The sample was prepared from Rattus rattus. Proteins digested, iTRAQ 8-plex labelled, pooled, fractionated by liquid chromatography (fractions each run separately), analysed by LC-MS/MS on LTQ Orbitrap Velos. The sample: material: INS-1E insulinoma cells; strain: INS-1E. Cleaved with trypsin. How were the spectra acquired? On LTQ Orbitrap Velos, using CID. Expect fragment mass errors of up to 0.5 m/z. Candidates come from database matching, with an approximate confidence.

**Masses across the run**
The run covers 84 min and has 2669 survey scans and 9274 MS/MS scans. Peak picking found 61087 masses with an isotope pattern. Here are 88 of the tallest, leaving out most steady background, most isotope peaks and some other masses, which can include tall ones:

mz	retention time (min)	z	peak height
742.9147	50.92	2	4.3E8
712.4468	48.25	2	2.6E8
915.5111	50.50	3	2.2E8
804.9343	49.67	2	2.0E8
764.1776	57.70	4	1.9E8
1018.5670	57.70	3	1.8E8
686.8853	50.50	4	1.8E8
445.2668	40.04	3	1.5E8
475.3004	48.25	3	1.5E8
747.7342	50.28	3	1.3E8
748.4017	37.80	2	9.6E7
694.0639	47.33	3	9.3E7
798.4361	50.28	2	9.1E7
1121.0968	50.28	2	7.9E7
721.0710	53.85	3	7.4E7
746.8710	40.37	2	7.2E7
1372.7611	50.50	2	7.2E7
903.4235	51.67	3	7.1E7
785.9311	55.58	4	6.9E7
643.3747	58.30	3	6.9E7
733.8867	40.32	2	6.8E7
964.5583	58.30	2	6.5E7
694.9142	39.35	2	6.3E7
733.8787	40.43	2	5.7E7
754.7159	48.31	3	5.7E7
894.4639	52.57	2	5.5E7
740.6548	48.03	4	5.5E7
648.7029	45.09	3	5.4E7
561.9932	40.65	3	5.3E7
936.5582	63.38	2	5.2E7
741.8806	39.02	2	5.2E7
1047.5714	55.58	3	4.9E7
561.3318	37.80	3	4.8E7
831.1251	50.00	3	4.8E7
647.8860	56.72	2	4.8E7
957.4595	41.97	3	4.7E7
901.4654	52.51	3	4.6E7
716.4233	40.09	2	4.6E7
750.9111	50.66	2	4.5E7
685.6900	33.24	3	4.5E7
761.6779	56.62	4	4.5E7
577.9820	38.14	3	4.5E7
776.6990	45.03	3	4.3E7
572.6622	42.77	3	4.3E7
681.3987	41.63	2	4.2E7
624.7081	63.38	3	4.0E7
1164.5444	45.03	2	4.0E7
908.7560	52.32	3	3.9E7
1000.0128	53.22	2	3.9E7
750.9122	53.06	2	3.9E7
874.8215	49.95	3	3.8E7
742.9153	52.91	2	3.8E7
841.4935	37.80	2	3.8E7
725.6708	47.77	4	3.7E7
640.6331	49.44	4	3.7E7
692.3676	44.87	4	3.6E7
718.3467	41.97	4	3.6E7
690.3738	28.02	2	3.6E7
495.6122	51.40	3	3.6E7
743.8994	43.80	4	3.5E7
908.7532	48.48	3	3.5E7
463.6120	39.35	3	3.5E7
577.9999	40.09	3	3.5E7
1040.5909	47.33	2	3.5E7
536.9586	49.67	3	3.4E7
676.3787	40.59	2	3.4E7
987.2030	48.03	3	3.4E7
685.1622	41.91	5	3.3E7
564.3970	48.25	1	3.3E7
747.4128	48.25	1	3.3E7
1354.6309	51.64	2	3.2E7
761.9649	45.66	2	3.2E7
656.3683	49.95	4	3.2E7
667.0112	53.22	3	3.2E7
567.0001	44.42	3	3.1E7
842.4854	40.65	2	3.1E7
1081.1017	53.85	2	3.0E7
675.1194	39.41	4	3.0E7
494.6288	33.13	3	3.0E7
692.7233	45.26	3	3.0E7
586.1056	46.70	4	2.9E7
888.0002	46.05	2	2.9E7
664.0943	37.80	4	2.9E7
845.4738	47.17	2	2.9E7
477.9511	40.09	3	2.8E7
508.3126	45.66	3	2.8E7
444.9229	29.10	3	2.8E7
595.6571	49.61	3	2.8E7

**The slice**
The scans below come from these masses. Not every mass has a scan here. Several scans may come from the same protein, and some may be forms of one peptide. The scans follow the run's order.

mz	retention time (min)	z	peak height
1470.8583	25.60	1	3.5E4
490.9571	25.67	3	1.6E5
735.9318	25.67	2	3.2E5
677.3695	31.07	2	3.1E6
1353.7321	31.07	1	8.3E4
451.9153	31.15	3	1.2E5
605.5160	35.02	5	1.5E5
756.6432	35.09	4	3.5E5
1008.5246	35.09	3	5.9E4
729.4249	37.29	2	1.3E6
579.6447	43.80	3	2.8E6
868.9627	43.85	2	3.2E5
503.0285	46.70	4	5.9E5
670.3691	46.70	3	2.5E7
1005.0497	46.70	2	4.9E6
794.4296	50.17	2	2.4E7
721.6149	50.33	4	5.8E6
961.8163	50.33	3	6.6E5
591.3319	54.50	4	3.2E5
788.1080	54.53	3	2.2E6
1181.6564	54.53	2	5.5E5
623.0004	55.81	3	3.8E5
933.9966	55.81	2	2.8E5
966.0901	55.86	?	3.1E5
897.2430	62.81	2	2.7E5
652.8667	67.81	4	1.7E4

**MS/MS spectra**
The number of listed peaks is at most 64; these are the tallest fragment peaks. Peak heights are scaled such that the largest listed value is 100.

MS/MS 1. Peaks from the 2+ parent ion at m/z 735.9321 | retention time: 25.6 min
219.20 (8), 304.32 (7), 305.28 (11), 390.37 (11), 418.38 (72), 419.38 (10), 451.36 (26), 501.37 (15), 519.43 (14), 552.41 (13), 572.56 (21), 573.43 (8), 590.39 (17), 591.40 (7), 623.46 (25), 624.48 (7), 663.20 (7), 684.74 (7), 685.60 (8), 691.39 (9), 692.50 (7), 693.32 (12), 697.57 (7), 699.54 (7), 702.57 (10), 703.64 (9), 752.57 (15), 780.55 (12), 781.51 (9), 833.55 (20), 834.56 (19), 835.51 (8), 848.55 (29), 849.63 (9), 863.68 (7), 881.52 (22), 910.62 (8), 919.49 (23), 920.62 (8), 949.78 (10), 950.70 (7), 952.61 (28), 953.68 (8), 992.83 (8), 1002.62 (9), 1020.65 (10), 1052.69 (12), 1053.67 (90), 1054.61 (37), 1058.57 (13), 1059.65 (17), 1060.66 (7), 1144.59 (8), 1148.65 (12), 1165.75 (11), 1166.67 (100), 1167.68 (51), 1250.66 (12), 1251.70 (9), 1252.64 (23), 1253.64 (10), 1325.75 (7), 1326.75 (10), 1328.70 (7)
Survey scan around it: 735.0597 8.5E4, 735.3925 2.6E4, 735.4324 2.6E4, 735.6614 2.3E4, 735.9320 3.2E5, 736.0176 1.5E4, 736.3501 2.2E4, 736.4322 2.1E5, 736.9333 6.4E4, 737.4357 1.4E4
Ranking:
- (+304.21)-ITAEEATK(+304.21), probability 99%
Protein: ATP-dependent 6-phosphofructokinase (Pfkm, A0A0G2KBC7, Rattus norvegicus)
What each peak is:
mz,ion
451.36,y1
552.41,y2
623.46,y3
752.57,y4
881.52,y5
952.61,y6
1053.67,y7
418.38,b1
519.43,b2
590.39,b3
848.55,b5
919.49,b6
1020.65,b7
863.68,y5-H2O
501.37,b2-H2O
572.56,b3-H2O
1002.62,b7-H2O
390.37,a1
419.38,b1 13C
573.43,b3-H2O 13C
591.40,b3 13C
624.48,y3 13C
849.63,b5 13C
920.62,b6 13C
953.68,y6 13C
1054.61,y7 13C

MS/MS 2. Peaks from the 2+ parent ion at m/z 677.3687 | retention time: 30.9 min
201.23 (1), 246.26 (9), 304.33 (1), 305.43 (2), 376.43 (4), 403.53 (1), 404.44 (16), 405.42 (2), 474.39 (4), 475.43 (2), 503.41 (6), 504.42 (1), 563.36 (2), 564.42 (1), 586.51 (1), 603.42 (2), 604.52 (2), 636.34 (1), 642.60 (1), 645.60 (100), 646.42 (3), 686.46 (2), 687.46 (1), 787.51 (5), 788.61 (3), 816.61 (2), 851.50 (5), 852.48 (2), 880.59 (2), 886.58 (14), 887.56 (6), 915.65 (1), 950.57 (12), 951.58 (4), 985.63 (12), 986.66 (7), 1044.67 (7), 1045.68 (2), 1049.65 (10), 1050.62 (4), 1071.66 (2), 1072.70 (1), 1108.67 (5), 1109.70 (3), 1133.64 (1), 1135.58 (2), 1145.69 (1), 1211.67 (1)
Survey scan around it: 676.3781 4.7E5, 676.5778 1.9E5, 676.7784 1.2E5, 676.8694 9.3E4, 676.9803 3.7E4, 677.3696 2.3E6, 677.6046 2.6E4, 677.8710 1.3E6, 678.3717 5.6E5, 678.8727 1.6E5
Ranking:
- (+304.21)-VVTM(+15.99)EVEAR, probability 99%
Protein: Copine-1 (Cpne1, D4A1R8, Rattus norvegicus)
What each peak is:
mz,ion
246.26,y2
474.39,y4
851.50,y7
950.57,y8
404.44,b1
503.41,b2
604.52,b3
880.59,b5
1108.67,b7
376.43,a1
405.42,b1 13C
504.42,b2 13C
852.48,y7 13C
951.58,y8 13C
1109.70,b7 13C

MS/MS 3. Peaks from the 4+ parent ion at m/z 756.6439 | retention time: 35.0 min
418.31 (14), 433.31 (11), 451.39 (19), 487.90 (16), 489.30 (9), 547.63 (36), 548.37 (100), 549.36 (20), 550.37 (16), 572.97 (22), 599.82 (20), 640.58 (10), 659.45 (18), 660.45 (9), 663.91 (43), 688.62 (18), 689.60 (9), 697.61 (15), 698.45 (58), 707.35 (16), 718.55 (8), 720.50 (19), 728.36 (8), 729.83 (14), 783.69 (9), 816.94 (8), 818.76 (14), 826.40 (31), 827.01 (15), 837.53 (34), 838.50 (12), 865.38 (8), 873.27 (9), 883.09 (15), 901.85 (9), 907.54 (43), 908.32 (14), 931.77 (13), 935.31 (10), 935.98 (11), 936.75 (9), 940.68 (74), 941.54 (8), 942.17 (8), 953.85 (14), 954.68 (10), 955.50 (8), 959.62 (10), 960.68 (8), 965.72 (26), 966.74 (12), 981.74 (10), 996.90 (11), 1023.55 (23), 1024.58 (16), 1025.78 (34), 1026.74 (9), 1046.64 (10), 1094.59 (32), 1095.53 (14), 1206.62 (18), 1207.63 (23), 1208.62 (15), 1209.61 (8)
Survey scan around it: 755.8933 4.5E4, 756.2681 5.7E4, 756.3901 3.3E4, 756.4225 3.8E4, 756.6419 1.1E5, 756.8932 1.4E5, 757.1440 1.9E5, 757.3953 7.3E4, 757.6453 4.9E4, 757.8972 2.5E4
Ranking:
- (+304.21)-QK(+304.21)NN(+0.98)GQNLEEDLGHC(+57.02)EPK(+304.21), probability 90%
- (+304.21)-QK(+304.21)N(+0.98)NGQNLEEDLGHC(+57.02)EPK(+304.21), probability 5%
The peaks do not settle the modification site.
Protein: GrpE protein homolog 1, mitochondrial (Grpel1, P97576, Rattus norvegicus)
What each peak is for the first candidate:
mz,ion
451.39,y1
548.37,y2
837.53,y4
487.90,y5 2+
572.97,y7 2+
873.27,y12 2+
965.72,y14 2+
865.38,b2
640.58,b6 2+
697.61,b7 2+
818.76,b9 2+
883.09,b10 2+
940.68,b11 2+
1025.78,b13 2+
826.40,b16 3+
659.45,y3-H2O
549.36,y2 13C
660.45,y3-H2O 13C
838.50,y4 13C

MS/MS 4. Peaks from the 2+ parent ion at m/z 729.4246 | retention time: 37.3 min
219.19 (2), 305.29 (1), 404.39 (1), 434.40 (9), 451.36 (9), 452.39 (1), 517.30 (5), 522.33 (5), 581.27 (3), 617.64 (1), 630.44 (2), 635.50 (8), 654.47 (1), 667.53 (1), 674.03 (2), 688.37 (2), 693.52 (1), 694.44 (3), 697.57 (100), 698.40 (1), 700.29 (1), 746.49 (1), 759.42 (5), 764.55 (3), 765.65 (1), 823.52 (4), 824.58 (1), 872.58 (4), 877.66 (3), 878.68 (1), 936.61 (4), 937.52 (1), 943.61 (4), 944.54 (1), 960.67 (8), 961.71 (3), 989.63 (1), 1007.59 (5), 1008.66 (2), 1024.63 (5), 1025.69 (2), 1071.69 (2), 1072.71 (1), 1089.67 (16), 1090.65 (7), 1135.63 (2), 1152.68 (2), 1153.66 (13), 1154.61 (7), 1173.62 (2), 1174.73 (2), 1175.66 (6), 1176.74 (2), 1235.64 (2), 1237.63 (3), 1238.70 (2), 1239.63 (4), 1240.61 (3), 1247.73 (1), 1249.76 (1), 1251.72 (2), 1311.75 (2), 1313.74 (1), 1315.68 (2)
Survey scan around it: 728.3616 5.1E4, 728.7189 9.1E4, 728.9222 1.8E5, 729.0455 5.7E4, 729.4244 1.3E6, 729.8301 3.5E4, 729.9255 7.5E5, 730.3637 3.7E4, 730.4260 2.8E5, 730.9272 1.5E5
Ranking:
- (+304.21)-EM(+15.99)LELAK(+304.21), probability 98%
Protein: Proteasome (Prosome, macropain) 26S subunit, non-ATPase, 14 (Psmd14, A0A0G2JZJ1, Rattus norvegicus)
What each peak is:
mz,ion
451.36,y1
522.33,y2
635.50,y3
764.55,y4
877.66,y5
1024.63,y6
434.40,b1
581.27,b2
694.44,b3
823.52,b4
936.61,b5
452.39,y1 13C
765.65,y4 13C
824.58,b4 13C
878.68,y5 13C
937.52,b5 13C
1025.69,y6 13C

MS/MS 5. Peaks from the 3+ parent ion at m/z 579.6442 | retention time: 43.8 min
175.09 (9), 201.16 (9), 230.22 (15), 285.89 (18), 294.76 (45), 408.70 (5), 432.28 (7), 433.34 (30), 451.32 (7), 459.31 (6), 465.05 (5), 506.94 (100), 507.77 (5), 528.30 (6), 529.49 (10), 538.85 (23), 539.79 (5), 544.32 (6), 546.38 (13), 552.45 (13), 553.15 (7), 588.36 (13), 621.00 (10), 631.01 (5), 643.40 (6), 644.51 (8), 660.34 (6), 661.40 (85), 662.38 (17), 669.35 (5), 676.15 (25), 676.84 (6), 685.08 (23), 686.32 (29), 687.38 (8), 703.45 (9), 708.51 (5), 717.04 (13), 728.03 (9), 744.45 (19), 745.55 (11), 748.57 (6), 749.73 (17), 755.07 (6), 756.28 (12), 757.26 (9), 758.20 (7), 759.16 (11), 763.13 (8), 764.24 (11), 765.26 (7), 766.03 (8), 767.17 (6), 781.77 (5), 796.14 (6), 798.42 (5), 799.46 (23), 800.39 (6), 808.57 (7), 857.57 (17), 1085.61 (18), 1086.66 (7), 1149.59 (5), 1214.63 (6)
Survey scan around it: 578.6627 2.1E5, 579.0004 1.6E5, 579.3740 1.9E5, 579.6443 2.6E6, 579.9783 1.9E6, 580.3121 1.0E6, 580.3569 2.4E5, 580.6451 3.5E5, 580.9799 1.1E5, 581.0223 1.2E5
Ranking:
- (+304.21)-QLDM(+15.99)ILDEQRR, probability 99%
Protein: Protein ERGIC-53 (Lman1, Q62902, Rattus norvegicus)
What each peak is:
mz,ion
175.09,y1
459.31,y3
230.22,y3 2+
588.36,y4
294.76,y4 2+
703.45,y5
408.70,y6 2+
538.85,y8 2+
433.34,b1
546.38,b2
661.40,b3
808.57,b4
1149.59,b7
686.32,y5-NH3
798.42,y6-H2O
799.46,y6-NH3
528.30,b2-H2O
643.40,b3-H2O
631.01,b8-H2O 2+
662.38,b3 13C
687.38,y5-NH3 13C
800.39,y6-NH3 13C

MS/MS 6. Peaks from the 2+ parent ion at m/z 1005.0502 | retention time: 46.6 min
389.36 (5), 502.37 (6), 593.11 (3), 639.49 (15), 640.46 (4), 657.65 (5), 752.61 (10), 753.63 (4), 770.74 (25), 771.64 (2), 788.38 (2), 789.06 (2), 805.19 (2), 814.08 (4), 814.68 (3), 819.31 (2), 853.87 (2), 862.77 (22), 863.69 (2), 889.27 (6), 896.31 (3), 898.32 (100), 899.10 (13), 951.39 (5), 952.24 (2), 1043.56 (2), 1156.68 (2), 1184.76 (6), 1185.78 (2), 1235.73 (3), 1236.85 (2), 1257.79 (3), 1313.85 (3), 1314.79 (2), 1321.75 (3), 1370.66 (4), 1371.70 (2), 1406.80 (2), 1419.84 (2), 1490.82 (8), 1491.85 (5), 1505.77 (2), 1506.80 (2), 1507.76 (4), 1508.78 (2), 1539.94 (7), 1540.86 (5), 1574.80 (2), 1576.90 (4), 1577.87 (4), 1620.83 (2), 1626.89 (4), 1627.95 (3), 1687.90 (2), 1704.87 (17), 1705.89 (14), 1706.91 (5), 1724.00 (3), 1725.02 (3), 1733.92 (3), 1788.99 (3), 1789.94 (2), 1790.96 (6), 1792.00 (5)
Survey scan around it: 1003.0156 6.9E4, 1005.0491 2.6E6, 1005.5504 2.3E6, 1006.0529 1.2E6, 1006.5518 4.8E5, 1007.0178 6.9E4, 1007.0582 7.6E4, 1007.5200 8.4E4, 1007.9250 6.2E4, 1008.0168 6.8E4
Ranking:
- (+42.01)-GDAPSPEEK(+304.21)LHLITR, probability 99%
Protein: Tyrosine--tRNA ligase, cytoplasmic (Yars1, Q4KM49, Rattus norvegicus)
What each peak is:
mz,ion
389.36,y3
502.37,y4
639.49,y5
752.61,y6
1184.76,y7
593.11,y7 2+
1313.85,y8
657.65,y8 2+
1539.94,y10
770.74,y10 2+
1626.89,y11
814.08,y11 2+
1724.00,y12
862.77,y12 2+
898.32,y13 2+
1257.79,b9
1370.66,b10
1507.76,b11
1620.83,b12
1733.92,b13
1490.82,b11-NH3
640.46,y5 13C
753.63,y6 13C
1185.78,y7 13C
1314.79,y8 13C
1371.70,b10 13C
1491.85,b11-NH3 13C
1508.78,b11 13C
1540.86,y10 13C
1627.95,y11 13C
1725.02,y12 13C

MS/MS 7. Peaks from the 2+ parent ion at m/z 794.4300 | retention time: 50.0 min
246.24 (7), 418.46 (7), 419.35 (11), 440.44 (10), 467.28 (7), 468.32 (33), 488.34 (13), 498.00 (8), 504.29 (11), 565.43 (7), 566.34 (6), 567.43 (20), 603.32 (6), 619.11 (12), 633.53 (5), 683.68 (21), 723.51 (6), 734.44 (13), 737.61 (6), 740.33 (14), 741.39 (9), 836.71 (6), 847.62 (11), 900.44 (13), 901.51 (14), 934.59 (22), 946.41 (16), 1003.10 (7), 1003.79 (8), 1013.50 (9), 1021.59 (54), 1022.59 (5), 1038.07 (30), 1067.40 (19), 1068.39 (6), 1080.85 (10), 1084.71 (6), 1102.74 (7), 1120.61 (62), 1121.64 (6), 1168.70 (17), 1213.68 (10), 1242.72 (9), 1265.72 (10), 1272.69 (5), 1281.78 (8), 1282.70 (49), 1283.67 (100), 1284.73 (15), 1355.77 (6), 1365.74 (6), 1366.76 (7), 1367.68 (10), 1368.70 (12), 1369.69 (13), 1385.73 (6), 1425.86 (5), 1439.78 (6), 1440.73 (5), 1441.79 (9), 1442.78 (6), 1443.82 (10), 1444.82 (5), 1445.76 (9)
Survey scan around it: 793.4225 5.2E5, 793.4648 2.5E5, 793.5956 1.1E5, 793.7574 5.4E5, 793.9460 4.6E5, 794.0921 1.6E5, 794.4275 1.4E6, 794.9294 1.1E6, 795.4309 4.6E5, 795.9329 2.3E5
Ranking:
- (+304.21)-YVSSLTEEISR, probability 99%
Protein: Protein ERGIC-53 (Lman1, Q62902, Rattus norvegicus)
What each peak is:
mz,ion
504.29,y4
633.53,y5
734.44,y6
847.62,y7
934.59,y8
1021.59,y9
1120.61,y10
468.32,b1
567.43,b2
1084.71,b7
1213.68,b8
1102.74,y10-H2O
723.51,b4-H2O
440.44,a1
1385.73,a10
1022.59,y9 13C
1121.64,y10 13C

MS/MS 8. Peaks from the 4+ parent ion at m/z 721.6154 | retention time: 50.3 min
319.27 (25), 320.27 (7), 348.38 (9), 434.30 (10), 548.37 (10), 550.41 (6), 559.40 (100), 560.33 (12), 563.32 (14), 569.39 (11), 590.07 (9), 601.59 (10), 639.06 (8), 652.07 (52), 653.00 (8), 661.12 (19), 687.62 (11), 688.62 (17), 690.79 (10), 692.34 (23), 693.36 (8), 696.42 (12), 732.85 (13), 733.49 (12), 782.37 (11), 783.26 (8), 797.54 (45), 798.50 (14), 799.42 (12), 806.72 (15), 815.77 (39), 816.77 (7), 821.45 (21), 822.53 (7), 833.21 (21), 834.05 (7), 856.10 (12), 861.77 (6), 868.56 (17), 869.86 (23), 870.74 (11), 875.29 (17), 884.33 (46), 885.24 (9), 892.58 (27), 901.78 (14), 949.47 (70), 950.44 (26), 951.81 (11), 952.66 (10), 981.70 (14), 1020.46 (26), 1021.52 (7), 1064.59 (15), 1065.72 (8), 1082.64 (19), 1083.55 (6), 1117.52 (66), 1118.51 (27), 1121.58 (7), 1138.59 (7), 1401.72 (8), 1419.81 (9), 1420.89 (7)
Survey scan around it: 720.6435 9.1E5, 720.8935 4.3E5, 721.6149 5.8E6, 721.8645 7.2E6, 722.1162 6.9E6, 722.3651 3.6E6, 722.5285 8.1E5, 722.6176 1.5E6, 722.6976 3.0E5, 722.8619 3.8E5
Ranking:
- (+304.21)-TYLDALTHTVPLHPAGAEEEDGSR, probability 99%
Protein: Ankyrin repeat and sterile alpha motif domain containing 1A (Anks1a, A0A8I6AJG9, Rattus norvegicus)
What each peak is:
mz,ion
319.27,y3
434.30,y4
563.32,y5
692.34,y6
821.45,y7
949.47,y9
1020.46,y10
1117.52,y11
559.40,y11 2+
732.85,y14 2+
782.37,y15 2+
833.21,y16 2+
901.78,y17 2+
569.39,b2
797.54,b4
868.56,b5
981.70,b6
1082.64,b7
661.12,b9 2+
1419.81,b10
815.77,b12 2+
884.33,b13 2+
590.07,b13 3+
688.62,b17 3+
856.10,b21 3+
1064.59,b7-H2O
652.07,b9-H2O 2+
1401.72,b10-H2O
806.72,b12-H2O 2+
601.59,y17 3+ or b8-H2O 2+
892.58,y8 or y17-H2O 2+
693.36,y6 13C
798.50,b4 13C
822.53,y7 13C
950.44,y9 13C
1021.52,y10 13C
1065.72,b7-H2O 13C
1083.55,b7 13C
1118.51,y11 13C
1420.89,b10 13C

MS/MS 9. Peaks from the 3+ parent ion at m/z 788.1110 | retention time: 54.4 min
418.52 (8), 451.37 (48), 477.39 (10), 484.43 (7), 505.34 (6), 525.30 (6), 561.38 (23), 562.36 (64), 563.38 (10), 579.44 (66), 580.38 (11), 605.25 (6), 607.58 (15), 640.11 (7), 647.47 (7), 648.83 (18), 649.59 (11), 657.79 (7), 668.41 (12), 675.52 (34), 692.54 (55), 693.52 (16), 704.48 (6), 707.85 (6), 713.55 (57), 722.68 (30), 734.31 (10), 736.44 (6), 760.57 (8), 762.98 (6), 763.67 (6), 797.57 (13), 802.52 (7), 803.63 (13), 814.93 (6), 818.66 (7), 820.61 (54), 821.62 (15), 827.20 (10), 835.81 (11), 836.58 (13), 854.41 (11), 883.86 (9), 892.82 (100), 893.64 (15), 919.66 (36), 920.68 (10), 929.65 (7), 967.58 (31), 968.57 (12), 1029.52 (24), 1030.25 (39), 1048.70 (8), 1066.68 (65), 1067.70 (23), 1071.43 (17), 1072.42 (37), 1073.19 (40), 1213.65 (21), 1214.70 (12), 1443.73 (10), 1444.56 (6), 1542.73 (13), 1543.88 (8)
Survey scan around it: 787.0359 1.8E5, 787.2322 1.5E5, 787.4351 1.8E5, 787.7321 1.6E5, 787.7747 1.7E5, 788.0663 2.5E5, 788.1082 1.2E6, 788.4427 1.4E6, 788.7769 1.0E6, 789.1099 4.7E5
Ranking:
- (+304.21)-SLYEGLVM(+15.99)TEVQIQK(+304.21), probability 99%
Protein: GrpE protein homolog 1, mitochondrial (Grpel1, P97576, Rattus norvegicus)
What each peak is:
mz,ion
451.37,y1
579.44,y2
692.54,y3
820.61,y4
919.66,y5
1048.70,y6
929.65,y13 2+
505.34,b2
668.41,b3
797.57,b4
854.41,b5
967.58,b6
484.43,b6 2+
1066.68,b7
1213.65,b8
607.58,b8 2+
657.79,b9 2+
1443.73,b10
722.68,b10 2+
1542.73,b11
835.81,b12 2+
892.82,b13 2+
561.38,y2-H2O
562.36,y2-NH3
675.52,y3-NH3
802.52,y4-H2O
803.63,y4-NH3
640.11,y8-H2O 2+
713.55,b10-H2O 2+
762.98,b11-H2O 2+
827.20,b12-H2O 2+
477.39,a2
648.83,y8 2+ or b9-H2O 2+
563.38,y2-NH3 13C
580.38,y2 13C
693.52,y3 13C
821.62,y4 13C
920.68,y5 13C
968.57,b6 13C
1067.70,b7 13C
1214.70,b8 13C
1444.56,b10 13C
1543.88,b11 13C

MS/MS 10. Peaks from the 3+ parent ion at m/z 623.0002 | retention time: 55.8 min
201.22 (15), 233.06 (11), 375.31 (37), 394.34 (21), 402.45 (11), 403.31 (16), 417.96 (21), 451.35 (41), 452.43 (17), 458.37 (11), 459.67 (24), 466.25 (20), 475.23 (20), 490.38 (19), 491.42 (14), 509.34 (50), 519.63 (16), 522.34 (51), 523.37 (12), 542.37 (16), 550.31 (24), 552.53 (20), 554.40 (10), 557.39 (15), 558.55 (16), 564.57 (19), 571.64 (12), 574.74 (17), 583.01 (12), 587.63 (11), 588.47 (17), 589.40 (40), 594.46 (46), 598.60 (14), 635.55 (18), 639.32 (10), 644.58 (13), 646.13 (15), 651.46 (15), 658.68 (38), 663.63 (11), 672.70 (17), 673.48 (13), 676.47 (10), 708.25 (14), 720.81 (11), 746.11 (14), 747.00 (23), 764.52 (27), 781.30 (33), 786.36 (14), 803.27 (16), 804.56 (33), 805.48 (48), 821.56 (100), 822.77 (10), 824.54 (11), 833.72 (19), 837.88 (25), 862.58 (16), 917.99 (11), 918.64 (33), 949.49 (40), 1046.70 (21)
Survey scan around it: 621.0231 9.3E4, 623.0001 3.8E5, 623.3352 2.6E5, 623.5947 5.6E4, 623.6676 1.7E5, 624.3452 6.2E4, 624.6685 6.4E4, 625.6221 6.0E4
Ranking:
- (+304.21)-NAVSELQGELM(+15.99)SIR, probability 99%
Protein: Ecotropic viral integration site 5 (Evi5, A0A8I5ZM01, Rattus norvegicus)
What each peak is:
mz,ion
375.31,y3
522.34,y4
635.55,y5
764.52,y6
821.56,y7
949.49,y8
475.23,y8 2+
490.38,b2
589.40,b3
676.47,b4
805.48,b5
918.64,b6
1046.70,b7
552.53,b8 2+
747.00,b11 2+
523.37,y4 13C

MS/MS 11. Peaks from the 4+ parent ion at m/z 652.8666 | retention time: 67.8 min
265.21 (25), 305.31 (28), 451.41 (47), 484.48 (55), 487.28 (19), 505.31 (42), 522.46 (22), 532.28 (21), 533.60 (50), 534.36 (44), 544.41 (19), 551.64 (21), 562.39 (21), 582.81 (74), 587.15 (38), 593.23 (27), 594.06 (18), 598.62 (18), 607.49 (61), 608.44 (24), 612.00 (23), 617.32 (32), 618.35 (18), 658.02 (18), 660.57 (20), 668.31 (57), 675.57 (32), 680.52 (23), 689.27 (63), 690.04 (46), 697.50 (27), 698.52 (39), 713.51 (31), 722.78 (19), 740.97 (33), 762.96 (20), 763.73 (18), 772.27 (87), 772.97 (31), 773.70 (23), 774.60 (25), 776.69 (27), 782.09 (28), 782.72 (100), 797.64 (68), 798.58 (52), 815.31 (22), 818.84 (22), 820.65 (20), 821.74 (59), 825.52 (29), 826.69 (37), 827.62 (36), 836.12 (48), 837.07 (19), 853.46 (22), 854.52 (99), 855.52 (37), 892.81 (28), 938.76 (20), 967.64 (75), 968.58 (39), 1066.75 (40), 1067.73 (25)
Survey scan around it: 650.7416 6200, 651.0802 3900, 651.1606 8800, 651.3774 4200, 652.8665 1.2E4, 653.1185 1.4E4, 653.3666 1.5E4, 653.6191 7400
Relative to scan 9, the neutral mass is about 246.13 Da heavier. The peaks in common include that scan's b4, b5, b6, b8 2+, b9 2+, b10 2+, b12 2+ and b13 2+. Shifted by that mass: that scan's y1 to 697.50 (y3 here), y2 to 825.52 (y4 here), y3 to 938.76 (y5 here).
Ranking:
- (+304.21)-SLYEGLVM(+15.99)TEVQIQK(+304.21)VF, probability 99%
Protein: GrpE protein homolog 1, mitochondrial (Grpel1, P97576, Rattus norvegicus)
What each peak is:
mz,ion
265.21,y2
697.50,y3
825.52,y4
938.76,y5
698.52,y9 2+
821.74,y11 2+
505.31,b2
668.31,b3
797.64,b4
854.52,b5
967.64,b6
607.49,b8 2+
658.02,b9 2+
722.78,b10 2+
836.12,b12 2+
892.81,b13 2+
680.52,y3-NH3
598.62,b8-H2O 2+
762.96,b11-H2O 2+ or y10-H2O 2+
772.27,y10 2+ or b11 2+
1066.75,y6 or b7
855.52,b5 13C
968.58,b6 13C

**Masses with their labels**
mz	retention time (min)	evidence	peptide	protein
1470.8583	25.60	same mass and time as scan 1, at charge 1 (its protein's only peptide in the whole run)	(+304.21)-ITAEEATK(+304.21)	Pfkm (rests on one peptide)
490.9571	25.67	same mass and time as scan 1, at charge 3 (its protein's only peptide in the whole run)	(+304.21)-ITAEEATK(+304.21)	Pfkm (rests on one peptide)
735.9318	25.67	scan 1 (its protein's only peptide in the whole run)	(+304.21)-ITAEEATK(+304.21)	Pfkm (rests on one peptide)
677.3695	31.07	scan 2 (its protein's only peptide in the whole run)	(+304.21)-VVTM(+15.99)EVEAR	Cpne1 (rests on one peptide)
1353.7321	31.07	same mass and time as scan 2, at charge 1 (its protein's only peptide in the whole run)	(+304.21)-VVTM(+15.99)EVEAR	Cpne1 (rests on one peptide)
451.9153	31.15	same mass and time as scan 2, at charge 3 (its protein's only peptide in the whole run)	(+304.21)-VVTM(+15.99)EVEAR	Cpne1 (rests on one peptide)
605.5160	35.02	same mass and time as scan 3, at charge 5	(+304.21)-QK(+304.21)NN(+0.98)GQNLEEDLGHC(+57.02)EPK(+304.21) (site uncertain)	Grpel1
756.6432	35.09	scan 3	(+304.21)-QK(+304.21)NN(+0.98)GQNLEEDLGHC(+57.02)EPK(+304.21) (site uncertain)	Grpel1
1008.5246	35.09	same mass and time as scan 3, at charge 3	(+304.21)-QK(+304.21)NN(+0.98)GQNLEEDLGHC(+57.02)EPK(+304.21) (site uncertain)	Grpel1
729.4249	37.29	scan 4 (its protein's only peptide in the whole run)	(+304.21)-EM(+15.99)LELAK(+304.21)	Psmd14 (rests on one peptide)
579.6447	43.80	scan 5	(+304.21)-QLDM(+15.99)ILDEQRR	Lman1
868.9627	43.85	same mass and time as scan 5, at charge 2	(+304.21)-QLDM(+15.99)ILDEQRR	Lman1
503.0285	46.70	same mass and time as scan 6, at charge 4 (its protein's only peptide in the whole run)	(+42.01)-GDAPSPEEK(+304.21)LHLITR	Yars1 (rests on one peptide)
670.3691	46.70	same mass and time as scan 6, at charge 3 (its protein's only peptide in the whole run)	(+42.01)-GDAPSPEEK(+304.21)LHLITR	Yars1 (rests on one peptide)
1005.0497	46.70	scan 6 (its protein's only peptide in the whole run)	(+42.01)-GDAPSPEEK(+304.21)LHLITR	Yars1 (rests on one peptide)
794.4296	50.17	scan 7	(+304.21)-YVSSLTEEISR	Lman1
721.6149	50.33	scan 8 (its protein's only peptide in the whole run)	(+304.21)-TYLDALTHTVPLHPAGAEEEDGSR	Anks1a (rests on one peptide)
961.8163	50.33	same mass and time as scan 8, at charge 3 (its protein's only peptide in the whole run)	(+304.21)-TYLDALTHTVPLHPAGAEEEDGSR	Anks1a (rests on one peptide)
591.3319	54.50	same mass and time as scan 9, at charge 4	(+304.21)-SLYEGLVM(+15.99)TEVQIQK(+304.21)	Grpel1
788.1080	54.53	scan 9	(+304.21)-SLYEGLVM(+15.99)TEVQIQK(+304.21)	Grpel1
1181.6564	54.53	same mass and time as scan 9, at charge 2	(+304.21)-SLYEGLVM(+15.99)TEVQIQK(+304.21)	Grpel1
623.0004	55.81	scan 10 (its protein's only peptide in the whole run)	(+304.21)-NAVSELQGELM(+15.99)SIR	Evi5 (rests on one peptide)
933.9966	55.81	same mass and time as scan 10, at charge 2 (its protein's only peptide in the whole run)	(+304.21)-NAVSELQGELM(+15.99)SIR	Evi5 (rests on one peptide)
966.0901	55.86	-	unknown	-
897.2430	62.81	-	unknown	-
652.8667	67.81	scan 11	(+304.21)-SLYEGLVM(+15.99)TEVQIQK(+304.21)VF	Grpel1

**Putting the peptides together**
- Scans 3, 9 and 11: 3 peptides of GrpE protein homolog 1, mitochondrial (Grpel1, P97576, Rattus norvegicus). These scans cover residues 33-50 and 139-155 of its 217 residues.
- Scans 5 and 7: 2 peptides of Protein ERGIC-53 (Lman1, Q62902, Rattus norvegicus). These scans cover residues 359-380 of its 517 residues.